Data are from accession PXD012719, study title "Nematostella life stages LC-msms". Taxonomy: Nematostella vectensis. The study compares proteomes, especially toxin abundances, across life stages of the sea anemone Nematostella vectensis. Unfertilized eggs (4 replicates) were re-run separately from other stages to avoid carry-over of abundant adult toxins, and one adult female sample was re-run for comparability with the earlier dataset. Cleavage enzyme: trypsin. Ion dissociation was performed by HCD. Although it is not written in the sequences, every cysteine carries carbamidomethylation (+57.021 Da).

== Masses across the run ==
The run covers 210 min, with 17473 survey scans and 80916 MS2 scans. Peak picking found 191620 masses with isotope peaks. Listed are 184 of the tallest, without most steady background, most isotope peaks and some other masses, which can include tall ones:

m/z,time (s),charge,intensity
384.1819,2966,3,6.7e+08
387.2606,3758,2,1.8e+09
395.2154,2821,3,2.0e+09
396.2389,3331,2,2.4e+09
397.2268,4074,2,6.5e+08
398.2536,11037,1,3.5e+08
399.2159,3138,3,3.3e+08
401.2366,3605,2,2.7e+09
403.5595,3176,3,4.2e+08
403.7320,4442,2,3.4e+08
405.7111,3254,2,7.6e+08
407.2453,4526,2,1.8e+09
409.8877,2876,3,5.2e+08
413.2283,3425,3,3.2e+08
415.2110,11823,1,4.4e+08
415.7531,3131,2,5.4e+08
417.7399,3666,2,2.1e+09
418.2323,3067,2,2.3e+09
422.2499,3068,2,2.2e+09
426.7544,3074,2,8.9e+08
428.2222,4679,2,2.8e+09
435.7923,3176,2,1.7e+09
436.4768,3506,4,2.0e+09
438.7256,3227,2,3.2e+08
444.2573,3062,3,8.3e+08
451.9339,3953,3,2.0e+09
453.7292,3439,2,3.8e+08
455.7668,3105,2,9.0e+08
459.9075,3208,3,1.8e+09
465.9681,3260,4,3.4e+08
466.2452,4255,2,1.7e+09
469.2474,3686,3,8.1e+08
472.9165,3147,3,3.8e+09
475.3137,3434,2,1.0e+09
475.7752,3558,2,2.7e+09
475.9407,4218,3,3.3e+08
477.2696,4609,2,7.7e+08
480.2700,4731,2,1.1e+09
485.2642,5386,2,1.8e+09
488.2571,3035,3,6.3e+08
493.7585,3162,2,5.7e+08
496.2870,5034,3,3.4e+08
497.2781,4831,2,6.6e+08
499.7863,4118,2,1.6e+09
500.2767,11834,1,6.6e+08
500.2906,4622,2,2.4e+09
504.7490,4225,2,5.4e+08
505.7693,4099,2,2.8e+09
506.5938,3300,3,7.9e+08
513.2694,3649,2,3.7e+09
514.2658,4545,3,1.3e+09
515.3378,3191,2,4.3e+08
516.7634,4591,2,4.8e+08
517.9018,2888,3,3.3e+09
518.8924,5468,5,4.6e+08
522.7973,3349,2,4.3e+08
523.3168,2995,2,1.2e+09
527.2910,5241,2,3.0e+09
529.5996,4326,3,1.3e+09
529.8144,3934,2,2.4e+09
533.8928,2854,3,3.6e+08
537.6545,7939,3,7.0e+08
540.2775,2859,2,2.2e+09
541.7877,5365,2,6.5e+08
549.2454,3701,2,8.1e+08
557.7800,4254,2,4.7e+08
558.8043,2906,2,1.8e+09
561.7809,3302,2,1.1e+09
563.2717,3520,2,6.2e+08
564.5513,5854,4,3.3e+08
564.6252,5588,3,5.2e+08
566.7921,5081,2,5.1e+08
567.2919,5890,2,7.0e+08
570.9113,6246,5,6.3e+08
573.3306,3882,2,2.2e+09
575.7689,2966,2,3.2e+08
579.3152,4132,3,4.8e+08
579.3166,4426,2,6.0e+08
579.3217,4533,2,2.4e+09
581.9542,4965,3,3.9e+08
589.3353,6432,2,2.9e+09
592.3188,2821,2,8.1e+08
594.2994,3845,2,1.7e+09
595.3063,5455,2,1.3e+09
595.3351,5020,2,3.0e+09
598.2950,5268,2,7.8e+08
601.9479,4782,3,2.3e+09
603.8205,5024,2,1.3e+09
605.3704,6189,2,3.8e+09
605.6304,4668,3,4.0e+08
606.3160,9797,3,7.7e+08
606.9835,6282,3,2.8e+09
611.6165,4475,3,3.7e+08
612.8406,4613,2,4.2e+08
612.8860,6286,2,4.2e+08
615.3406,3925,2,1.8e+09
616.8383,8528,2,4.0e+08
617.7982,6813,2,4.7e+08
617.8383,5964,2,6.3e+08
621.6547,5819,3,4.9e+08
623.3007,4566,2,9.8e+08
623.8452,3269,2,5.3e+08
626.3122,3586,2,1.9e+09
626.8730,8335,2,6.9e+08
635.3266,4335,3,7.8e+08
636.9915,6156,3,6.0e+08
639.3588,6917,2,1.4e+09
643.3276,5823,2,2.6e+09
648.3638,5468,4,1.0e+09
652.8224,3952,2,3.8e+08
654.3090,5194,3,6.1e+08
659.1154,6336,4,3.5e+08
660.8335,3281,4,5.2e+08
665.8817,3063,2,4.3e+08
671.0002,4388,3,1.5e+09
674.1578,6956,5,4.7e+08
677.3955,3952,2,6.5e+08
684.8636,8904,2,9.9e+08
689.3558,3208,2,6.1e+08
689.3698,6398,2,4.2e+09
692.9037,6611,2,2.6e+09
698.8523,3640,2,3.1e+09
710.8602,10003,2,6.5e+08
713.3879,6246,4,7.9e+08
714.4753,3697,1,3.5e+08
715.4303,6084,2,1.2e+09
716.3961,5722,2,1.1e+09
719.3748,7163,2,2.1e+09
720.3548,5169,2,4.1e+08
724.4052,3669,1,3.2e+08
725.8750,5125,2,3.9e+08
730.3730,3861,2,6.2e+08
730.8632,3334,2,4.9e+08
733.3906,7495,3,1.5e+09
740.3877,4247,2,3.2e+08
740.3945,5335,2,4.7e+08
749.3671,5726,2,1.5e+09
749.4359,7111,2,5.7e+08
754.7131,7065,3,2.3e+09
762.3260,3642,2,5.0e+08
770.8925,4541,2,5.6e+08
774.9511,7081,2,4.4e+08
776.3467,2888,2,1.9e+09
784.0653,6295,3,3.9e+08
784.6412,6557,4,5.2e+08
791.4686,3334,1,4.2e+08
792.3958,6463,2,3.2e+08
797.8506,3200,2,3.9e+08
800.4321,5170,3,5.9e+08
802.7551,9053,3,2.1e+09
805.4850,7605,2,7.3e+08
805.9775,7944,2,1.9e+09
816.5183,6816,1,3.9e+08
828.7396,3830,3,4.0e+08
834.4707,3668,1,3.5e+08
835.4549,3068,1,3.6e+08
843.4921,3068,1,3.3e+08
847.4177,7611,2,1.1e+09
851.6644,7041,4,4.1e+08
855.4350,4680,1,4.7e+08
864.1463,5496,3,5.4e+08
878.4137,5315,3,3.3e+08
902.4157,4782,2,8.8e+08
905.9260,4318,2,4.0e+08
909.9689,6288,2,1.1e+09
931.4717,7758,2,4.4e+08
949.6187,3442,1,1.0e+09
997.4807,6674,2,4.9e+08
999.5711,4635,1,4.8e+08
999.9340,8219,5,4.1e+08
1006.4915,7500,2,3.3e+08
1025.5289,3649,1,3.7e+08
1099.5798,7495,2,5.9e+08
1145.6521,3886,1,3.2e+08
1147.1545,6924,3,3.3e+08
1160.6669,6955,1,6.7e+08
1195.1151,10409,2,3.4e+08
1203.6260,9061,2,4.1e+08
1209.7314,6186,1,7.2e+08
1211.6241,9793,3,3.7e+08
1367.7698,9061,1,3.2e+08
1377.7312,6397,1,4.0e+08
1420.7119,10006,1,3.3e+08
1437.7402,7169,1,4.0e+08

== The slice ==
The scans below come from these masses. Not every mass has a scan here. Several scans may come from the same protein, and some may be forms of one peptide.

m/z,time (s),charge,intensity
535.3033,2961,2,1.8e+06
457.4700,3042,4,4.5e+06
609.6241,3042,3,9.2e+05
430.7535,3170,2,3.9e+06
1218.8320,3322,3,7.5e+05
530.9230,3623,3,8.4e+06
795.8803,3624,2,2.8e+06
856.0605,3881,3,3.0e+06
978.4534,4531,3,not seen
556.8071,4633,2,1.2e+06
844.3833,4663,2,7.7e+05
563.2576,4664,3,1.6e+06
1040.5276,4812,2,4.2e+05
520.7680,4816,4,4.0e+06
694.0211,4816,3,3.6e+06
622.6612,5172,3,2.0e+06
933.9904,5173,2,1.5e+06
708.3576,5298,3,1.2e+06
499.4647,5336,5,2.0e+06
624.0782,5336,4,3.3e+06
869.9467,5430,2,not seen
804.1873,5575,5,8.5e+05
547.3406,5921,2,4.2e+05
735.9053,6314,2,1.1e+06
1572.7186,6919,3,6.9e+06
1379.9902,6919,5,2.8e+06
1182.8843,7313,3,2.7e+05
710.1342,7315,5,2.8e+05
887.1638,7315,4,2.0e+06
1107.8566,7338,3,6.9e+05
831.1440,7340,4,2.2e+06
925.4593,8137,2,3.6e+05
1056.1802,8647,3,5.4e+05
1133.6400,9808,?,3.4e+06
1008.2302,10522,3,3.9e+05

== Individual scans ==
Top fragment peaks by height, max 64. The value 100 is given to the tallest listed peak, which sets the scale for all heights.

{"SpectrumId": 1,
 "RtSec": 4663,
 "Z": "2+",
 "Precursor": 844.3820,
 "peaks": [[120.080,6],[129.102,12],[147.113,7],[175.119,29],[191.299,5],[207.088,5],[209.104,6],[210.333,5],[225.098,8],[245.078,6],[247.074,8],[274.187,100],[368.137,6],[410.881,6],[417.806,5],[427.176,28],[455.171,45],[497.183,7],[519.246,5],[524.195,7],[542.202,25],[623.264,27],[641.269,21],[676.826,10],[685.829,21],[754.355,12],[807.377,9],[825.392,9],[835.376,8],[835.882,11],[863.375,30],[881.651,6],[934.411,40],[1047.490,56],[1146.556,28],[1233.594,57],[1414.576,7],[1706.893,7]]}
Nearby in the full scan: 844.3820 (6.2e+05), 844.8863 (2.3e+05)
Shortlist:
* DMAHSVLATEEDDVR 0.99
What each peak is:
274.19: y2+
1233.59: y11+
1047.49: y9+
455.17: b4+
934.41: y8+
863.38: y7+
175.12: y1+
427.18: a4+
1146.56: y10+
623.26: b6-H2O+
542.20: b5+
641.27: b6+
685.83: y12++
754.36: b7+
835.88: prec-H2O++ 13C
676.83: y12-H2O++
807.38: b8-H2O+
825.39: b8+
835.38: prec-H2O++
247.07: b2+
225.10: int(HS)
1414.58: b13+
524.20: b5-H2O+
209.10: int(AH)
245.08: int(ED)
207.09: int(HS-H2O)

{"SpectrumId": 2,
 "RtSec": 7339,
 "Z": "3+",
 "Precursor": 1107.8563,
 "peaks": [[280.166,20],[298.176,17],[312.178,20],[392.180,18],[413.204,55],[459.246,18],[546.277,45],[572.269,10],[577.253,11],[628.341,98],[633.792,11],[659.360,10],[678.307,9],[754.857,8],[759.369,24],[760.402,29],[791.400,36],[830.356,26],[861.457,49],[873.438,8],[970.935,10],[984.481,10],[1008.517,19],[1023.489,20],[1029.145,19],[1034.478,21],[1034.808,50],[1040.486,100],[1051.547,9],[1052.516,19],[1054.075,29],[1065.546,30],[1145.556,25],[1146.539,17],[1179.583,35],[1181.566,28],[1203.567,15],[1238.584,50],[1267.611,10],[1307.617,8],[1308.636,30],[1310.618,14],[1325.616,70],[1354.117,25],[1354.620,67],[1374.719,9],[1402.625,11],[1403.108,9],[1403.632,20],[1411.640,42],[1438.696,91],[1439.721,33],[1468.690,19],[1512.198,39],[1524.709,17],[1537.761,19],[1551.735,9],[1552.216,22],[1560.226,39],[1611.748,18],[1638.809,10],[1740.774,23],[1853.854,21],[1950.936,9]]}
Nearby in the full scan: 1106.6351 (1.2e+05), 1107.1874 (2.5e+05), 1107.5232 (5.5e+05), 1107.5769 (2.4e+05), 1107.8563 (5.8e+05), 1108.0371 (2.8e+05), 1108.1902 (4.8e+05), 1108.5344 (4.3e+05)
Shortlist:
* SLPSLDSSQDWHLLESSEENGFTTLSFHR selected as M+2 0.99
What each peak is:
1040.49: y27+++
1354.62: y23++ 13C
413.20: int(PSLD)
861.46: y7+
546.28: y4+
1411.64: y24++
1560.23: y27++
1179.58: y10+
1308.64: y11+
1065.55: y9+
760.40: y6+
1145.56: y19++
1354.12: y23++
1740.77: y15+
1853.85: y16+
280.17: b3-H2O+
312.18: y2+
1052.52: y18++
1008.52: y8+
1611.75: y14+
459.25: y3+
1524.71: y13+
298.18: b3+
1310.62: y22++
1402.63: y24-H2O++
659.36: y5+
1403.11: y24-NH3++
1551.74: y27-NH3++

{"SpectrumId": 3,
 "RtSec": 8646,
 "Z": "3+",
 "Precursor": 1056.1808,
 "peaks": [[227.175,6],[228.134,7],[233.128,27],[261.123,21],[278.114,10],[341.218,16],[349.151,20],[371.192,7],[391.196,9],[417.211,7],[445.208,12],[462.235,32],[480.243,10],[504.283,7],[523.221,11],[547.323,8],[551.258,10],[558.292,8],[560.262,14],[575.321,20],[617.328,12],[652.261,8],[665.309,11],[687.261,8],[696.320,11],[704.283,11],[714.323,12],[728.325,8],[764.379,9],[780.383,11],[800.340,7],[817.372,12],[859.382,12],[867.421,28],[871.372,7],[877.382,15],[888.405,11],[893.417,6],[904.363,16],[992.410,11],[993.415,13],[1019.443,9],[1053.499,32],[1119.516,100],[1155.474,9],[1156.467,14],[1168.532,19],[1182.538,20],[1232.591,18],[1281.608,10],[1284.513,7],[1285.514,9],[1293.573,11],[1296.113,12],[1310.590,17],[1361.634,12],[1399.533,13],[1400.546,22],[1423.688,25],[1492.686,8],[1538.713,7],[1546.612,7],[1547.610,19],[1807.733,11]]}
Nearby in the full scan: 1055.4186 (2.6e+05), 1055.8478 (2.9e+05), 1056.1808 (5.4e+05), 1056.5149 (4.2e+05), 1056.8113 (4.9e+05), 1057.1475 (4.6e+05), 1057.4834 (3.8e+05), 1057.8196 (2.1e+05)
Shortlist:
* ILNYAPGPLDTDMNNIIQEWSYNQEVK selected as M+1 0.90
What each peak is:
1053.50: y8+
462.24: int(LNYA)
867.42: y7+
1423.69: y11+
1182.54: y9+
349.15: int(NYA)
575.32: b5+
1310.59: y10+
341.22: b3+
1296.11: y22++
617.33: y5+
780.38: y6+
1293.57: y10-NH3+
480.24: int(PGPLD)
391.20: int(LNY)
558.29: b5-NH3+
547.32: a5+
504.28: b4+
371.19: int(IQE)
227.18: b2+

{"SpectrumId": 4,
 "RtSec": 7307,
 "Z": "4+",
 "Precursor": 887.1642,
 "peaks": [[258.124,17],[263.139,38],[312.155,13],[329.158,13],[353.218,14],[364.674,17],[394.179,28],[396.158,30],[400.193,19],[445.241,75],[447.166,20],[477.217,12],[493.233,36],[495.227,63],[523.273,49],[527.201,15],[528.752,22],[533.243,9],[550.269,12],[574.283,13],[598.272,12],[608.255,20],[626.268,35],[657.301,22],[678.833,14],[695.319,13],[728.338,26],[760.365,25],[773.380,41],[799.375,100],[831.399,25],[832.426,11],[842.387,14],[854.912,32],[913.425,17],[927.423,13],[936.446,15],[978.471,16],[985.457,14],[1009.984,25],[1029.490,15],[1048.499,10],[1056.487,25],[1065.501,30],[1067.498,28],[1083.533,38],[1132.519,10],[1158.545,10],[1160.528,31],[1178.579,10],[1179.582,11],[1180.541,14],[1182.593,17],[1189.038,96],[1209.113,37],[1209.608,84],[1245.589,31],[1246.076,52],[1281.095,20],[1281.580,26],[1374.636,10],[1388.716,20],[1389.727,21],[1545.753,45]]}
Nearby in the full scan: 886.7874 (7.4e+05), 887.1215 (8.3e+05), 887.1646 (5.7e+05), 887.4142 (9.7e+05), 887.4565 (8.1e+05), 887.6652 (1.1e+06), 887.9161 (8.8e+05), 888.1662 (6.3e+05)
Shortlist:
* CSGAAPIAAWAIGGEDFYYPEHVGLAFGDGHGPR 0.99
What each peak is:
799.38: b9+
1189.04: y22++
523.27: y5+
1545.75: y15+
773.38: y15++
1083.53: y11+
854.91: y16++
1245.59: y23++
1160.53: y21++
1067.50: y19++
728.34: b8+
1009.98: y18++
1056.49: b11+
657.30: b7+
447.17: b5+
1281.10: y24++
1182.59: y12+
258.12: int(AW)
913.43: y9+
936.45: y17++
842.39: y8+
353.22: int(AAPI)
985.46: b10+
695.32: y7+
329.16: int(AAW)

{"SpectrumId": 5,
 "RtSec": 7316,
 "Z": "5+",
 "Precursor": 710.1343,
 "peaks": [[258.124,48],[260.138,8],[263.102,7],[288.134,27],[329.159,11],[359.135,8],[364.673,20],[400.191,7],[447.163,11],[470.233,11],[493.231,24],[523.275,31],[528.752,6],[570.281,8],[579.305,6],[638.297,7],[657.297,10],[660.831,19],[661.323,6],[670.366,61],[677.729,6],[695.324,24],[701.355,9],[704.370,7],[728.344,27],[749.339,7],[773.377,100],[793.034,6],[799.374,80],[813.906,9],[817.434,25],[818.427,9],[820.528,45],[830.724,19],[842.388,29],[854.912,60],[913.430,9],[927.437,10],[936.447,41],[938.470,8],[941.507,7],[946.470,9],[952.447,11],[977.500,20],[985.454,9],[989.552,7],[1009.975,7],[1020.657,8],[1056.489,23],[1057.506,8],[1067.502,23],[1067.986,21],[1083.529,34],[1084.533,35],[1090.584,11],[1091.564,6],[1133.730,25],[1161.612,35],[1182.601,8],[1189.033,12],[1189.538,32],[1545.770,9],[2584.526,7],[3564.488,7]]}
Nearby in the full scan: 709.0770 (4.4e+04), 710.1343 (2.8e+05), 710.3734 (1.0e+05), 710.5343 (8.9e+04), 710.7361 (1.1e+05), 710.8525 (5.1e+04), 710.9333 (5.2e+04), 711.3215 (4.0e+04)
Shortlist:
* CSGAAPIAAWAIGGEDFYYPEHVGLAFGDGHGPR selected as M+1 0.99
What each peak is:
773.38: y15++
799.37: b9+
854.91: y16++
258.12: int(AW)
936.45: y17++
1084.53: y11+ 13C
1083.53: y11+
1189.54: y22++ 13C
523.28: y5+
842.39: y8+
728.34: b8+
695.32: y7+
1067.50: y19++
1056.49: b11+
830.72: y23+++
1189.03: y22++
329.16: int(AAW)
447.16: b5+
927.44: y17-H2O++
657.30: b7+
1545.77: y15+
913.43: y9+
985.45: b10+
1057.51: y30+++
570.28: y16+++
1182.60: y12+
1009.98: y18++
263.10: int(DF)
638.30: y6+
793.03: y22+++

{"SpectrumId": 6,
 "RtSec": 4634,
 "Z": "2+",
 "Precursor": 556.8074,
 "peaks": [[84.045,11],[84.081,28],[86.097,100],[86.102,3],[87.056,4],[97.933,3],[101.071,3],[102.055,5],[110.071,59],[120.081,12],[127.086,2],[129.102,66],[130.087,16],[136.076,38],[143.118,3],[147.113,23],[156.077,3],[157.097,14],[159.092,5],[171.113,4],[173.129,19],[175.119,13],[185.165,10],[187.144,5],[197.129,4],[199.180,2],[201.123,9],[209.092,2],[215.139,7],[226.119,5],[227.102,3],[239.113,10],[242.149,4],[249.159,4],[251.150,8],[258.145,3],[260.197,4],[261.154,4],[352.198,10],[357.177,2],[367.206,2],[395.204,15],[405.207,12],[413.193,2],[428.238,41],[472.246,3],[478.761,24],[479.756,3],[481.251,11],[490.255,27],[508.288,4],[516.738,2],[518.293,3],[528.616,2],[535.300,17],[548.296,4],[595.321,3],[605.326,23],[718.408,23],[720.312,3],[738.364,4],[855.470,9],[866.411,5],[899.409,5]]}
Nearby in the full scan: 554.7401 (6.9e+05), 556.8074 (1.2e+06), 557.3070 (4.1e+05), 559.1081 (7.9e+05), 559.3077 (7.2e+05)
Shortlist:
* [Carbamyl]-LTHLSLSGNK 0.85
What each peak is:
86.10: imm. L/I
129.10: a1+
110.07: imm. H
428.24: y8++
84.08: imm. K-NH3
478.76: y9++
605.33: y6+
147.11: y1+
718.41: y7+
173.13: int(LS-CO)
130.09: y1-NH3+
395.20: b3+
157.10: b1+
405.21: y4+
239.11: int(TH)
352.20: int(THL)
201.12: int(LS)
855.47: y8+
251.15: int(HL)
261.15: y2+
508.29: b4+
87.06: imm. N
548.30: prec-NH3++
258.15: b2+
518.29: y5+
595.32: b5+
367.21: a3+

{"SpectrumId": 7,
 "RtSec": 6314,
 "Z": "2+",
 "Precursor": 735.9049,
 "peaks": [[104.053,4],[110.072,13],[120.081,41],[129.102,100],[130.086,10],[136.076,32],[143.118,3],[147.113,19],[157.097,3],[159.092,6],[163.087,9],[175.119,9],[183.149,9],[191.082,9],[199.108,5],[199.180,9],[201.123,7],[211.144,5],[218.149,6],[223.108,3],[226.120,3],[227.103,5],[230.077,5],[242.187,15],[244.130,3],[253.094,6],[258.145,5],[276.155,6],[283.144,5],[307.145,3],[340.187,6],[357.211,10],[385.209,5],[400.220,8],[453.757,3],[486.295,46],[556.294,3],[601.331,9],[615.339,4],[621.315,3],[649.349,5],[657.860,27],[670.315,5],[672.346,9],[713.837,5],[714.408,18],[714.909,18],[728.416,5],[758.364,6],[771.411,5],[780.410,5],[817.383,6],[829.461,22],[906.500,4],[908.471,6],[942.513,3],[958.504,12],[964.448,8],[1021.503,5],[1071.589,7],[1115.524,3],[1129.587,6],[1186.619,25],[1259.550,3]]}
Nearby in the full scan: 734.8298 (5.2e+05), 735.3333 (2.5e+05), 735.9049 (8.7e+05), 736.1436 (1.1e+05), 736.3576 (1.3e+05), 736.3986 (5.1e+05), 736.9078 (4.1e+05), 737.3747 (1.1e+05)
Shortlist:
* [Carbamyl]-IKDLETLEPLEK 0.90
What each peak is:
129.10: a1+
486.30: y4+
657.86: y11++
1186.62: y10+
829.46: y7+
147.11: y1+
958.50: y8+
130.09: y1-NH3+
357.21: int(KDL)
183.15: int(PL-CO)
400.22: b3+
1071.59: y9+
276.16: y2+
340.19: int(LEP)
649.35: y11-NH3++
258.15: y2-H2O+
728.42: y6+
211.14: int(PL)
199.11: int(EP-CO)
227.10: int(EP)
615.34: y5+
244.13: int(KD)
157.10: b1+

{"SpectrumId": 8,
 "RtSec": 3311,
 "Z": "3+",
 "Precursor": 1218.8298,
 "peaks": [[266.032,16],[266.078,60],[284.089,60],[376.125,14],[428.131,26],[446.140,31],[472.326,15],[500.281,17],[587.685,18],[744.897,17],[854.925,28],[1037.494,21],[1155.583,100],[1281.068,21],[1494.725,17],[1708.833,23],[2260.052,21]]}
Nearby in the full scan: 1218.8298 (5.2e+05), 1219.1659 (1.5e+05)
Shortlist: unassigned

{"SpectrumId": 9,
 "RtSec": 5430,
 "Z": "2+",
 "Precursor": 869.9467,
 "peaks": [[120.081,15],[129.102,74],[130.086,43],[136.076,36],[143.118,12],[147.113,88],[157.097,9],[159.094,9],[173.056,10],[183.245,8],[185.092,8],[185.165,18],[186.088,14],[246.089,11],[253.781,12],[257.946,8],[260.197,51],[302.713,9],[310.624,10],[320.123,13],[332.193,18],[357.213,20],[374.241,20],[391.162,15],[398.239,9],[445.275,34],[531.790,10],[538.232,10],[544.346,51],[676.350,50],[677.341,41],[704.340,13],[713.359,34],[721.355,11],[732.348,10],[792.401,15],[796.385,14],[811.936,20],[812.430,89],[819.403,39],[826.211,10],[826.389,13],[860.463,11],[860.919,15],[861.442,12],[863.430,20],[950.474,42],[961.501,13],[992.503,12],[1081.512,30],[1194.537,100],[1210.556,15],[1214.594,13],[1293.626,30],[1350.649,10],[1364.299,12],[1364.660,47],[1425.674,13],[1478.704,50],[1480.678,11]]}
Shortlist:
* DGVDYIRPYDVANLK selected as M+1 0.99
What each peak is:
1194.54: b10+
147.11: y1+
129.10: y1-H2O+
544.35: y5+
260.20: y2+
1478.70: b13+
1364.66: b12+
130.09: y1-NH3+
819.40: b7+
136.08: imm. Y
445.28: y4+
1293.63: b11+
374.24: y3+
357.21: y3-NH3+
811.94: y14++
860.92: prec-NH3++
796.39: b14++
186.09: int(AN)
173.06: b2+
157.10: int(GV)
398.24: int(VANL)

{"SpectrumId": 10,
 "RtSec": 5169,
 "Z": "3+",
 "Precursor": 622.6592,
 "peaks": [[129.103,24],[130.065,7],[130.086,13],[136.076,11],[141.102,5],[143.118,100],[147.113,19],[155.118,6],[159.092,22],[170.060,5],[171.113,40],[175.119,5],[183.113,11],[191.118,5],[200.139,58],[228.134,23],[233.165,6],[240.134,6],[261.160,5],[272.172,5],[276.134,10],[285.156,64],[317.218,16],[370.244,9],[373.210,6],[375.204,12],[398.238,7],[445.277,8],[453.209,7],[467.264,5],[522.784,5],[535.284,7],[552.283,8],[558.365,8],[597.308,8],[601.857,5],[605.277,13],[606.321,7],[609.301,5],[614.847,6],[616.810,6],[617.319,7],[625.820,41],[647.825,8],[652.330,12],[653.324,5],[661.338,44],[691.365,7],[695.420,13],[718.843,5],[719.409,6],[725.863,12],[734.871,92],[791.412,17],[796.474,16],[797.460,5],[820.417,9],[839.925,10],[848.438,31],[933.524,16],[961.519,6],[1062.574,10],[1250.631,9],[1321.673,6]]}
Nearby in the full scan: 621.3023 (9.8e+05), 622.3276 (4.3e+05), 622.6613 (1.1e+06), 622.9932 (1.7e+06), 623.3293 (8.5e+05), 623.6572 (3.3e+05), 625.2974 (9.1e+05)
Shortlist:
* GINIFAGMEHTHLQGIK 0.99
What each peak is:
143.12: a2+
734.87: y13++
285.16: b3+
200.14: int(IN-CO)
661.34: y12++
625.82: y11++
171.11: b2+
848.44: y15++
129.10: y1-H2O+
228.13: int(IN)
147.11: y1+
791.41: y14++
933.52: y8+
317.22: y3+
796.47: y7+
130.09: y1-NH3+
695.42: y6+
725.86: y13-H2O++
652.33: y12-H2O++
375.20: int(NIF)
839.93: y15-NH3++
276.13: int(FAG)
1062.57: y9+
370.24: a4+
1250.63: y11+
558.37: y5+
597.31: y10++
445.28: y4+
398.24: b4+
616.81: y11-H2O++
1321.67: y12+
233.17: int(IF-CO)
467.26: y8++
261.16: int(IF)
522.78: y9-H2O++

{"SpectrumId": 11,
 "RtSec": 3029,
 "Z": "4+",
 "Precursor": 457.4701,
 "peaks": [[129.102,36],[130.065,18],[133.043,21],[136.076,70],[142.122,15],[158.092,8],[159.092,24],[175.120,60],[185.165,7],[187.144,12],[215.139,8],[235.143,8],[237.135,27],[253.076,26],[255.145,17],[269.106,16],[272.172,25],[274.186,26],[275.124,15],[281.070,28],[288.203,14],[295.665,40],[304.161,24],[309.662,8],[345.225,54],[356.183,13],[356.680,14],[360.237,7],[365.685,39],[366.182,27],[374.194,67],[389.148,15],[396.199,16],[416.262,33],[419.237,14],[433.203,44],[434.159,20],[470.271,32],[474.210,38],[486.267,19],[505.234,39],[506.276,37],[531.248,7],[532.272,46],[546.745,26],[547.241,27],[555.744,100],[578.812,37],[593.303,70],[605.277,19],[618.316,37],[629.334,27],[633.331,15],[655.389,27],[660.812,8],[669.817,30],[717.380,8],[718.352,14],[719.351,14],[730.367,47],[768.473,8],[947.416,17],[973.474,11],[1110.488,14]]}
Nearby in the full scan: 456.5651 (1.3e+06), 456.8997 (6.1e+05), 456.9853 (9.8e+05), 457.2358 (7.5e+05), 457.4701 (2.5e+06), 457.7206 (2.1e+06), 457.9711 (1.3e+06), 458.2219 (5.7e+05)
Shortlist:
* VHHMLVYGCHSSFPR 0.99
What each peak is:
555.74: y9++
136.08: imm. Y
593.30: y5+
374.19: b3+
175.12: y1+
730.37: y6+
365.69: y6++
505.23: b4+
474.21: y8++
506.28: y4+
618.32: b5+
237.14: b2+
272.17: y2+
133.04: imm. C(cam)
605.28: y10++
947.42: y8+
255.15: y2-NH3+
269.11: int(HM)
275.12: int(HH)
1110.49: y9+
356.68: y6-H2O++
419.24: y3+
356.18: b3-H2O+
158.09: y1-NH3+
717.38: b6+
309.66: b5++

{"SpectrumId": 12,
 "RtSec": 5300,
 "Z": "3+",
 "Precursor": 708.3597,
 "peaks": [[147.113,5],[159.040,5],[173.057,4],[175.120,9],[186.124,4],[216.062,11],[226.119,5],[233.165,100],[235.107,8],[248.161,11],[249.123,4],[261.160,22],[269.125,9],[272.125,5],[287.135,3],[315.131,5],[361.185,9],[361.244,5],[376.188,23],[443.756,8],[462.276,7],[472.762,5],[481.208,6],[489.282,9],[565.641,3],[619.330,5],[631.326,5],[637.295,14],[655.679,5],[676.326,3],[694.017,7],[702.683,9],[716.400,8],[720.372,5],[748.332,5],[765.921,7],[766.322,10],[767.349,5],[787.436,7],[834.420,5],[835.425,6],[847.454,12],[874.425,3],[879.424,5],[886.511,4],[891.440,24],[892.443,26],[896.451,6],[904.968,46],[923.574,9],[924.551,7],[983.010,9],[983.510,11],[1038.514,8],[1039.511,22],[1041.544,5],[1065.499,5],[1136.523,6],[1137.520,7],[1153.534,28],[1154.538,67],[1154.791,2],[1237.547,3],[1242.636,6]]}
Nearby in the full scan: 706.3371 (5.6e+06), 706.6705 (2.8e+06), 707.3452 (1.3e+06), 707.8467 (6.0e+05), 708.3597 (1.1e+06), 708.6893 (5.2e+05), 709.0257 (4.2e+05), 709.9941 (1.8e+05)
Shortlist:
* [Carbamyl]-DGVDYIRPYDVANLKGER 0.85
What each peak is:
904.97: y15++
847.45: y14++
983.51: y9-H2O+
216.06: b2+
361.19: y3+
489.28: y4+
702.68: prec-NH3+++
175.12: y1+
983.01: y17++
716.40: y6+
443.76: y8++
787.44: y7+
765.92: y13++
896.45: y15-NH3++
272.13: int(GVD)
631.33: y11++
159.04: b1+
655.68: y17+++
315.13: b3+
886.51: y8+
287.14: a3+
1237.55: b10+

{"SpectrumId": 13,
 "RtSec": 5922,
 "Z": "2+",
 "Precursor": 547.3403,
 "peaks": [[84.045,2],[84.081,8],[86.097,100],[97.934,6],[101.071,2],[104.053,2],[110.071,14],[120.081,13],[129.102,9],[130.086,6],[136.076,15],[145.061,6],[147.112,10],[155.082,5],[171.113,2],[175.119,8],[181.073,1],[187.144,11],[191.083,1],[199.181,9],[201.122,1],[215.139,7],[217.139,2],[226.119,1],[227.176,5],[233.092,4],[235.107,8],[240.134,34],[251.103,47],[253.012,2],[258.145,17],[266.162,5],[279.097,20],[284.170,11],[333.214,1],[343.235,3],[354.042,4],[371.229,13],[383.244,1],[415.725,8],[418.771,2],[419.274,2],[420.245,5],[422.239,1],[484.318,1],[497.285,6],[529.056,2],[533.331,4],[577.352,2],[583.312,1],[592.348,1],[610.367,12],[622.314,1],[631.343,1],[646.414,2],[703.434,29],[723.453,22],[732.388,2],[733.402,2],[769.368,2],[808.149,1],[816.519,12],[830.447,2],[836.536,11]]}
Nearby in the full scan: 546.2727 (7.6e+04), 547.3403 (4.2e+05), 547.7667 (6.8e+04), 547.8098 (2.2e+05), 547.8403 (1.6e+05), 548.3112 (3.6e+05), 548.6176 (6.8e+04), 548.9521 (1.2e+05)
Shortlist:
* [Carbamyl]-TLILLNVHK 0.90
What each peak is:
86.10: imm. L/I
240.13: b2-H2O+
723.45: y6+
258.15: b2+
110.07: imm. H
371.23: b3+
610.37: y5+
836.54: y7+
284.17: y2+
147.11: y1+
199.18: int(LI-CO)
129.10: y1-H2O+
84.08: imm. K-NH3
145.06: b1+
130.09: y1-NH3+
497.29: y4+
266.16: y2-H2O+
227.18: int(LI)
343.24: a3+
419.27: y7++ 13C
418.77: y7++
484.32: b4+
383.24: y3+

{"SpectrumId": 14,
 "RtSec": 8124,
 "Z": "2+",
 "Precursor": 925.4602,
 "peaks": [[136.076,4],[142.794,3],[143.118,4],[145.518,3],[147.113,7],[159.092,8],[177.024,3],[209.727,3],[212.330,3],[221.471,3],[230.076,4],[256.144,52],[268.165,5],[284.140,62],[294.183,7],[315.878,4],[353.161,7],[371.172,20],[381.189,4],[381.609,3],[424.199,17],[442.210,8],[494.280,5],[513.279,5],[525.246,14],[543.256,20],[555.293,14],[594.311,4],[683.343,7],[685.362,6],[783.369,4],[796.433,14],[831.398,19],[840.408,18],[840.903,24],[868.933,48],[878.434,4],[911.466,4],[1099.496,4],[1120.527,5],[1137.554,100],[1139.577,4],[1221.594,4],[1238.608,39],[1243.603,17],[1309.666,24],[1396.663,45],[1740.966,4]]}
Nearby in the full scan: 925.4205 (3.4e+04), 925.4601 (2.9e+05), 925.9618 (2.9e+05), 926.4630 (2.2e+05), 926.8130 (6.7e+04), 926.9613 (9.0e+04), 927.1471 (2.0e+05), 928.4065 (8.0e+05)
Shortlist:
* GLPWSATPEDIQNFFK 0.99
What each peak is:
1137.55: y9+
284.14: int(PW)
256.14: int(PW-CO)
1396.66: y12+
1238.61: y10+
840.90: y14++ 13C
1309.67: y11+
543.26: int(PWSAT)
371.17: int(PWS)
831.40: y14-H2O++
840.41: y14++
796.43: y6+
555.29: y4+
159.09: imm. W
442.21: int(PWSA)
683.34: y5+
353.16: int(PWS-H2O)
294.18: y2+
147.11: y1+
1120.53: y9-NH3+
268.17: b3+
1221.59: y10-NH3+
911.47: y7+
143.12: a2+
783.37: y13-NH3++
594.31: b6-H2O+

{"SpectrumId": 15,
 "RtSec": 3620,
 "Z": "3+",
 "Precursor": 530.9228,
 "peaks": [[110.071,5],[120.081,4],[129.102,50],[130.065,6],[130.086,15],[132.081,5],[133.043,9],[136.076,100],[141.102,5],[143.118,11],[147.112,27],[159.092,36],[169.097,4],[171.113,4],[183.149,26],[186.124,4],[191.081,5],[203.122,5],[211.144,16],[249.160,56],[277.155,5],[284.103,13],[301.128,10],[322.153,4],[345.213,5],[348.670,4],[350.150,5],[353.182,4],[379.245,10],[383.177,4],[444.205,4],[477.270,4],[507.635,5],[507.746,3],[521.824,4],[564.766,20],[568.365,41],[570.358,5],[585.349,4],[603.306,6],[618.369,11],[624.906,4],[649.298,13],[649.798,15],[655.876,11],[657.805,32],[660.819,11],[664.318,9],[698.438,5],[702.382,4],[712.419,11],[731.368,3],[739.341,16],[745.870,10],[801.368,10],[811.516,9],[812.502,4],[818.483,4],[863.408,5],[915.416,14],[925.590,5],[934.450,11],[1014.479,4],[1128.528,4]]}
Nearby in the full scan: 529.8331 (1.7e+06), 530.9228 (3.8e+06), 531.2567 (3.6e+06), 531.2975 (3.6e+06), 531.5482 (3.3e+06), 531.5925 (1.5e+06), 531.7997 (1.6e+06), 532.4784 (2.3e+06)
Shortlist:
* LYWNVNHDESSVK 0.99
What each peak is:
136.08: imm. Y
249.16: a2+
129.10: y1-H2O+
159.09: imm. W
657.81: y11++
147.11: y1+
564.77: y10++
739.34: y12++
649.80: y11-NH3++ 13C
130.09: y1-NH3+
915.42: y8+
649.30: y11-NH3++
301.13: int(WN)
801.37: y7+
664.32: y6+
277.16: b2+
110.07: imm. H
350.15: int(YW)
1014.48: y9+
322.15: int(YW-CO)
1128.53: y10+
507.75: y9++

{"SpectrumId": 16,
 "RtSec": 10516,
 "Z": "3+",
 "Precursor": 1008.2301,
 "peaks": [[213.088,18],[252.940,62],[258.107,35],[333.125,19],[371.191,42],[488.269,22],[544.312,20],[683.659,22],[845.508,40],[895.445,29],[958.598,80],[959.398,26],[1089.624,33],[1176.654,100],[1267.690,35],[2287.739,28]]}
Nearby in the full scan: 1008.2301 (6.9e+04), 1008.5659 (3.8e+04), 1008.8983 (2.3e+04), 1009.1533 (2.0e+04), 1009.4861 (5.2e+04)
Shortlist:
* STSIVGLTDEFVKLEILSMINVGLTTLK selected as M+1 0.60
What each peak is:
1176.65: y11+
958.60: y9+
371.19: b4-H2O+
845.51: y8+
258.11: b3-H2O+
1267.69: y23++
1089.62: y10+
488.27: b5+

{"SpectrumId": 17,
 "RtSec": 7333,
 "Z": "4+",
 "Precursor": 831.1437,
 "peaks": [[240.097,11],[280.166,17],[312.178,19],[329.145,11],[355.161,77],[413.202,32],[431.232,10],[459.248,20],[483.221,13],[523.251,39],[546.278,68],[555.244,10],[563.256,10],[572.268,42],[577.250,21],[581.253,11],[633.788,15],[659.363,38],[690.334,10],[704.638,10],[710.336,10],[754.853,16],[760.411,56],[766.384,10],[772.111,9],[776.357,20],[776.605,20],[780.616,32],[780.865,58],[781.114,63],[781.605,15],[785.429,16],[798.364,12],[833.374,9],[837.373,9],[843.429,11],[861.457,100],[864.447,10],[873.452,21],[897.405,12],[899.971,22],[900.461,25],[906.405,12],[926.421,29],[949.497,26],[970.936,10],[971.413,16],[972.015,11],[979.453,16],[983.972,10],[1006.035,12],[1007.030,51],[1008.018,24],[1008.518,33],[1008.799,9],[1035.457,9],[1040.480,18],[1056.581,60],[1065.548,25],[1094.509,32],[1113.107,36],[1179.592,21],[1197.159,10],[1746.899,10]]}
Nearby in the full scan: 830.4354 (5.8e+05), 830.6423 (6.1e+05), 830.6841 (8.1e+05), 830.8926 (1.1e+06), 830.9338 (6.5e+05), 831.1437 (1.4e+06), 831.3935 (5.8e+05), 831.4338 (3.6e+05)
Shortlist:
* SLPSLDSSQDWHLLESSEENGFTTLSFHR selected as M+2 0.90
What each peak is:
861.46: y7+
546.28: y4+
781.11: y27++++ 13C2
780.87: y27++++ 13C
760.41: y6+
659.36: y5+
1008.52: y8+
780.62: y27++++
413.20: int(PSLD)
1065.55: y9+
1179.59: y10+
459.25: y3+
312.18: y2+
1040.48: y27+++
280.17: b3-H2O+
431.23: y7++
710.34: y12-H2O++
983.97: y17++

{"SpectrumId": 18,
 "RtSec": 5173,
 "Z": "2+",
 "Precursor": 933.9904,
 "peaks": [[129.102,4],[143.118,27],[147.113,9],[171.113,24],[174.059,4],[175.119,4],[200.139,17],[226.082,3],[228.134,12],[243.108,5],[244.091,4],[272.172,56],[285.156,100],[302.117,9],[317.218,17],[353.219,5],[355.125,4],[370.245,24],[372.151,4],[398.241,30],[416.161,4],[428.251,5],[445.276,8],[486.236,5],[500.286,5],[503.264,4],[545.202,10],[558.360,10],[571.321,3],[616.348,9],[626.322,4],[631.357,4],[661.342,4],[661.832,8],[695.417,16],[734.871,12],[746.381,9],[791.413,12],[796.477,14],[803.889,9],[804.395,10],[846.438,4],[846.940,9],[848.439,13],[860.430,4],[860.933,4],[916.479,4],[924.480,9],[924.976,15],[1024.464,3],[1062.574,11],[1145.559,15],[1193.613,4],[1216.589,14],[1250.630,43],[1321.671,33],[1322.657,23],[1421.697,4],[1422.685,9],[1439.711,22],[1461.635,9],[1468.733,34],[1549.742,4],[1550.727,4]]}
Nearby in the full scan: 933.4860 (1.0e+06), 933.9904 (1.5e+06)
Shortlist:
* GINIFAGMEHTHLQGIK selected as M+1 0.99
What each peak is:
285.16: b3+
1250.63: y11+
1468.73: y13+
1321.67: y12+
398.24: b4+
143.12: a2+
370.25: a4+
171.11: b2+
200.14: int(IN-CO)
317.22: y3+
695.42: y6+
924.98: prec-NH3++
796.48: y7+
848.44: y15++
228.13: int(IN)
791.41: y14++
734.87: y13++
1062.57: y9+
558.36: y5+
804.40: b8+
147.11: y1+
616.35: b6+
924.48: prec-H2O++
803.89: b15++
445.28: y4+
428.25: y4-NH3+
860.93: b16++ 13C
129.10: y1-H2O+
1193.61: y10+
1421.70: b13+
1549.74: b14+
860.43: b16++
661.34: y12++

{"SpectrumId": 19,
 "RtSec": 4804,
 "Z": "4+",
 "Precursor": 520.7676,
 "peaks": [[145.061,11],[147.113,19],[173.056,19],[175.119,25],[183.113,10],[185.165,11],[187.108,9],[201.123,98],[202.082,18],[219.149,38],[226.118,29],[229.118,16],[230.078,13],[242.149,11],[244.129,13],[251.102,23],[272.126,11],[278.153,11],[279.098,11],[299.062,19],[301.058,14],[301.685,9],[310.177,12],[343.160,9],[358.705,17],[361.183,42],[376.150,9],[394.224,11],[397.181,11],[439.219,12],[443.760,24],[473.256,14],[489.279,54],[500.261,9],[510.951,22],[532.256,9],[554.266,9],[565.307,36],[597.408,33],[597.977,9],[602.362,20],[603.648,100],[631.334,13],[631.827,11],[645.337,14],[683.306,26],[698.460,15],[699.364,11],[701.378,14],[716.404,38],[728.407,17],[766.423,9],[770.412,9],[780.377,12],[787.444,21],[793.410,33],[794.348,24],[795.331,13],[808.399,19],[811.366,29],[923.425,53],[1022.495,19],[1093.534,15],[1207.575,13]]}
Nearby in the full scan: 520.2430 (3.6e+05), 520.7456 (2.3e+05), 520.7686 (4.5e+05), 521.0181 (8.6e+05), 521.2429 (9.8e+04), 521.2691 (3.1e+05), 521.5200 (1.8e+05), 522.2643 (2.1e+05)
Relative to scan 12, this peptide measures about 43.02 Da lighter. Recurring here: that scan's y1+, y3+, y4+, y6+, y7+, y8++ and y11++.
Shortlist:
* DGVDYIRPYDVANLKGER 0.99
What each peak is:
603.65: y15+++
489.28: y4+
361.18: y3+
716.40: y6+
565.31: y14+++
175.12: y1+
443.76: y8++
510.95: y13+++
787.44: y7+
602.36: y5+
173.06: b2+
358.71: y6++
473.26: y12+++
631.33: y11++
244.13: a3+
394.22: y7++
145.06: a2+
272.13: b3+
532.26: int(RPYD)
301.69: y5++
770.41: y7-NH3+
376.15: int(PYD)

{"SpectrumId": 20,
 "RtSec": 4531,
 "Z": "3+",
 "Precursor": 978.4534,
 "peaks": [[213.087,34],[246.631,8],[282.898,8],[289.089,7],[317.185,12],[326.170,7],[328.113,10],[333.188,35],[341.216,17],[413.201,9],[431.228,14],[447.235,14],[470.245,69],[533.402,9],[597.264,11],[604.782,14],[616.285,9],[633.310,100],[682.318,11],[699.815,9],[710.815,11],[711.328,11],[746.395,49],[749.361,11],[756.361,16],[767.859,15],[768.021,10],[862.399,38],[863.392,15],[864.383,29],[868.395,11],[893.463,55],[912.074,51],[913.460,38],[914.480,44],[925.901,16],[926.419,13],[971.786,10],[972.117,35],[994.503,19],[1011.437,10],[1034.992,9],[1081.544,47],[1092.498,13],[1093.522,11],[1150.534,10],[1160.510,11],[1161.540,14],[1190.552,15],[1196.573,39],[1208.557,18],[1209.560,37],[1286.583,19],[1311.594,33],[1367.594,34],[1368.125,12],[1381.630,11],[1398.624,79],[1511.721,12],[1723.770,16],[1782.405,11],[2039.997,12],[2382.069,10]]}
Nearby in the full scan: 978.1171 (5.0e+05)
Shortlist:
* VVYSYHDTKDPDISDDSTFLYHSAR selected as M+2 0.99
What each peak is:
633.31: y5+
1398.62: y12+
470.25: y4+
893.46: y7+
746.40: y6+
1081.54: y9+
1196.57: y10+
862.40: y15++
1209.56: b10+ 13C
972.12: prec-NH3+++
333.19: y3+
213.09: int(DP)
1311.59: y11+
864.38: b7+
994.50: y8+
1208.56: b10+
756.36: y13++
1723.77: y15+
925.90: b16++
1190.55: b10-H2O+
431.23: b4-H2O+
604.78: b10++
447.24: y7++
1511.72: y13+
1160.51: y20++
749.36: b6+
710.82: b12++
1093.52: b9+
868.40: b15++
971.79: prec-H2O+++
1011.44: b18-NH3++
328.11: int(DPD)
699.82: y12++
413.20: int(PDIS)
616.29: y5-NH3+
326.17: int(PDI)

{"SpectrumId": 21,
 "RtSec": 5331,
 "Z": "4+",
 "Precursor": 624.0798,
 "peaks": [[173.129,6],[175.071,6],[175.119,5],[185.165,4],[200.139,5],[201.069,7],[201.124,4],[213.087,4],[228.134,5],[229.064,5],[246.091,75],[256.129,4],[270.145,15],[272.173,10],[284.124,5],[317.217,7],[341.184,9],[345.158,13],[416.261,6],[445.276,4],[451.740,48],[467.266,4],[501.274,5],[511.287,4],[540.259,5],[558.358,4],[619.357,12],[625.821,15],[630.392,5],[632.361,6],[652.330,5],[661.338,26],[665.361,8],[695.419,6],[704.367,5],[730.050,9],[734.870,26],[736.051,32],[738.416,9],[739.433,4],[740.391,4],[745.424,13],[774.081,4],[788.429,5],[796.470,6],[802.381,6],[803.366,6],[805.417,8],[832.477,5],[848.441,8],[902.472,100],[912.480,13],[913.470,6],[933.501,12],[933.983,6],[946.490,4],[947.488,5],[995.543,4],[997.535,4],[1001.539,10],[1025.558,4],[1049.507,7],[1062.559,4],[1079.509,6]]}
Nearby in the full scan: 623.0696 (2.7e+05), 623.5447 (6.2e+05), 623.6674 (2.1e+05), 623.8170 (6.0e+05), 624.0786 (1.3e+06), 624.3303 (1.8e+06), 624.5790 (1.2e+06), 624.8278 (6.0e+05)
Relative to scan 10, this peptide measures about 627.33 Da heavier. The peaks in common include scan 10's y6+, y7+, y8++, y9+, y11++, y12++, y13++ and y15++. Moved by the same mass: that scan's b3+ to 912.48 (b9+ here), b4+ to 1025.56 (b10+ here).
Shortlist:
* SSLPDKGINIFAGMEHTHLQGIK 0.99
What each peak is:
736.05: y20+++
661.34: y12++
734.87: y13++
270.15: b3-H2O+
625.82: y11++
912.48: b9+
933.50: y17++
341.18: int(PDK)
665.36: y18+++
848.44: y15++
317.22: y3+
175.07: b2+
695.42: y6+
796.47: y7+
652.33: y12-H2O++
467.27: y8++
511.29: int(PDKGI)
445.28: y4+
997.54: y18++
1025.56: b10+
1062.56: y9+
558.36: y5+

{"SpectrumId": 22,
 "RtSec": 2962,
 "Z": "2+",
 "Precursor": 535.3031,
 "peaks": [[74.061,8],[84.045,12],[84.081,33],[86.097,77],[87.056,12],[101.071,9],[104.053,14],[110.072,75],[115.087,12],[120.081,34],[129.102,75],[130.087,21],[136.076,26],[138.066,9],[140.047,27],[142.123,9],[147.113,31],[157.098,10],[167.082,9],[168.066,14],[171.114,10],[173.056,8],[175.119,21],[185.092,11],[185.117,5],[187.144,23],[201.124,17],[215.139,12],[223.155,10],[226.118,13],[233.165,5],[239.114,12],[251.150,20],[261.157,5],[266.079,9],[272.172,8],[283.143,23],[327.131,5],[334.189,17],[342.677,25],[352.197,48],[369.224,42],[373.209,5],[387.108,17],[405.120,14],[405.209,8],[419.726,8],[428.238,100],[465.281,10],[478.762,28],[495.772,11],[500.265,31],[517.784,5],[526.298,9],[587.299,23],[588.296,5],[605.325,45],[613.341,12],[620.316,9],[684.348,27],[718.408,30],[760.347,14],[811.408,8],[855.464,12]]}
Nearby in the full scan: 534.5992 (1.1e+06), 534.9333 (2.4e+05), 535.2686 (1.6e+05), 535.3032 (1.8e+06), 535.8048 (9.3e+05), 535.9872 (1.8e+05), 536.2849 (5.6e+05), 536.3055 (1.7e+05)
Against scan 6, the neutral mass is about 43.01 Da lighter. Recurring here: that scan's y1+, y2+, y4+, y6+, y7+, y8+, y8++ and y9++. Shifted by that mass: scan 6's b2+ to 215.14, b3+ to 352.20, b4+ to 465.28.
Shortlist:
* LTHLSLSGNK 0.99
What each peak is:
428.24: y8++
86.10: imm. L/I
129.10: y1-H2O+
110.07: imm. H
352.20: b3+
605.33: y6+
84.08: imm. K-NH3
147.11: y1+
718.41: y7+
478.76: y9++
187.14: a2+
130.09: y1-NH3+
251.15: int(HL)
334.19: b3-H2O+
201.12: int(LS)
239.11: int(TH)
215.14: b2+
87.06: imm. N
855.46: y8+
465.28: b4+
223.16: int(HL-CO)
526.30: prec-H2O++
405.21: y4+
419.73: y8-NH3++
74.06: imm. T
261.16: y2+
588.30: y6-NH3+

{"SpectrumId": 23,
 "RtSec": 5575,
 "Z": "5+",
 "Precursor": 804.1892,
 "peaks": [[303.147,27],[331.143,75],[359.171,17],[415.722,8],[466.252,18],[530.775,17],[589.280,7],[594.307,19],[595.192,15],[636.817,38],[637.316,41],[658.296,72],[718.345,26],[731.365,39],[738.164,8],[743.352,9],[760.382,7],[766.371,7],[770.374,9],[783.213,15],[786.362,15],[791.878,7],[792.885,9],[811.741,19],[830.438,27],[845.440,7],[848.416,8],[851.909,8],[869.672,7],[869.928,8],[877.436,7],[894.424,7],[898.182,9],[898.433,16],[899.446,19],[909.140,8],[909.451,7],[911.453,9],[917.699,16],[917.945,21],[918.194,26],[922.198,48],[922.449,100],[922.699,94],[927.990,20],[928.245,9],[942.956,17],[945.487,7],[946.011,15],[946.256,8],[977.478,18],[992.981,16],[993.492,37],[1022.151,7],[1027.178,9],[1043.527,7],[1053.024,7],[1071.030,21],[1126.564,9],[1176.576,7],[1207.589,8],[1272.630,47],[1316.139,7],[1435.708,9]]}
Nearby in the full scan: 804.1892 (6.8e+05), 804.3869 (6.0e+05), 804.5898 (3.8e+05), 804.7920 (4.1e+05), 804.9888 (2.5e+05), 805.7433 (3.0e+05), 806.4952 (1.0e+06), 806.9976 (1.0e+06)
Shortlist: no peptide assigned

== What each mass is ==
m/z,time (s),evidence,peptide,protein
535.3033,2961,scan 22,LTHLSLSGNK,Acidic leucine-rich nuclear phosphoprotein 32 family member A (A7S469)
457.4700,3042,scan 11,VHHMLVYGCHSSFPR,DOMON domain-containing protein (A7RU62)
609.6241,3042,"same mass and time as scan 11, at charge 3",VHHMLVYGCHSSFPR,DOMON domain-containing protein (A7RU62)
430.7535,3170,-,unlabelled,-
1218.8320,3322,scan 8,unlabelled,-
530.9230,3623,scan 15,LYWNVNHDESSVK,DOMON domain-containing protein (A7RU62)
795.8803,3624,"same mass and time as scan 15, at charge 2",LYWNVNHDESSVK,DOMON domain-containing protein (A7RU62)
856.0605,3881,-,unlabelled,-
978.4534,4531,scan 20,VVYSYHDTKDPDISDDSTFLYHSAR selected as M+2,DOMON domain-containing protein (A7RU62)
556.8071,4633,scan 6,[Carbamyl]-LTHLSLSGNK,Acidic leucine-rich nuclear phosphoprotein 32 family member A (A7S469)
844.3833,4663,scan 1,DMAHSVLATEEDDVR,Sepiapterin reductase (A7RQ68)
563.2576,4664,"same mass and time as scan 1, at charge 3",DMAHSVLATEEDDVR,Sepiapterin reductase (A7RQ68)
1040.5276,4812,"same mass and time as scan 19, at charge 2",DGVDYIRPYDVANLKGER,Proteasome subunit beta (A7SQB6)
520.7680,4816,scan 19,DGVDYIRPYDVANLKGER,Proteasome subunit beta (A7SQB6)
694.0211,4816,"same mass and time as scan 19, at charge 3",DGVDYIRPYDVANLKGER,Proteasome subunit beta (A7SQB6)
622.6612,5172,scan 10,GINIFAGMEHTHLQGIK,DOMON domain-containing protein (A7RU62)
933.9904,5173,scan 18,GINIFAGMEHTHLQGIK selected as M+1,DOMON domain-containing protein (A7RU62)
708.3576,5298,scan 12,[Carbamyl]-DGVDYIRPYDVANLKGER,Proteasome subunit beta (A7SQB6)
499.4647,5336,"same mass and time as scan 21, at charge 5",SSLPDKGINIFAGMEHTHLQGIK,DOMON domain-containing protein (A7RU62)
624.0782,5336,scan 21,SSLPDKGINIFAGMEHTHLQGIK,DOMON domain-containing protein (A7RU62)
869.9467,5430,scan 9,DGVDYIRPYDVANLK selected as M+1,Proteasome subunit beta (A7SQB6)
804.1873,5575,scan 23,unlabelled,-
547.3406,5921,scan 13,[Carbamyl]-TLILLNVHK,DOMON domain-containing protein (A7RU62)
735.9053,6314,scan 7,[Carbamyl]-IKDLETLEPLEK,Acidic leucine-rich nuclear phosphoprotein 32 family member A (A7S469)
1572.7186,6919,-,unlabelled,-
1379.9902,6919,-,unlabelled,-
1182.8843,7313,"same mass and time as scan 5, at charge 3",CSGAAPIAAWAIGGEDFYYPEHVGLAFGDGHGPR selected as M+1,DOMON domain-containing protein (A7RU62)
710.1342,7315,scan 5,CSGAAPIAAWAIGGEDFYYPEHVGLAFGDGHGPR selected as M+1,DOMON domain-containing protein (A7RU62)
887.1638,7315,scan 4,CSGAAPIAAWAIGGEDFYYPEHVGLAFGDGHGPR,DOMON domain-containing protein (A7RU62)
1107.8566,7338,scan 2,SLPSLDSSQDWHLLESSEENGFTTLSFHR selected as M+2,DOMON domain-containing protein (A7RU62)
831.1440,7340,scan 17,SLPSLDSSQDWHLLESSEENGFTTLSFHR selected as M+2,DOMON domain-containing protein (A7RU62)
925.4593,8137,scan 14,GLPWSATPEDIQNFFK,RRM domain-containing protein (A7SEP3)
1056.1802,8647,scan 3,ILNYAPGPLDTDMNNIIQEWSYNQEVK selected as M+1,Sepiapterin reductase (A7RQ68)
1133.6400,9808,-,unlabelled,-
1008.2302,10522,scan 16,STSIVGLTDEFVKLEILSMINVGLTTLK selected as M+1 (uncertain),"Acidic leucine-rich nuclear phosphoprotein 32 family member A (A7S469), if the peptide is right"

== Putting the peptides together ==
- Scans 1 and 3: 2 peptides of Sepiapterin reductase (NEMVEDRAFT_v1g161481, A7RQ68). These scans cover residues 178-219 of its 257 residues.
- Scans 2, 4, 5, 10, 11, 13, 15, 17, 18, 20 and 21: 8 peptides of DOMON domain-containing protein (NEMVEDRAFT_v1g93717, A7RU62). These scans cover residues 9-21, 69-97, 116-140, 144-152, 210-224, 245-278 and 350-372 of its 456 residues.
- Scans 6, 7 and 22: 2 peptides of Acidic leucine-rich nuclear phosphoprotein 32 family member A (NEMVEDRAFT_v1g104042, A7S469). These scans cover residues 85-106 of its 145 residues. Scan 16 may belong here too.
- Scans 9, 12 and 19: 2 peptides of Proteasome subunit beta (NEMVEDRAFT_v1g127396, A7SQB6). These scans cover residues 197-214 of its 249 residues.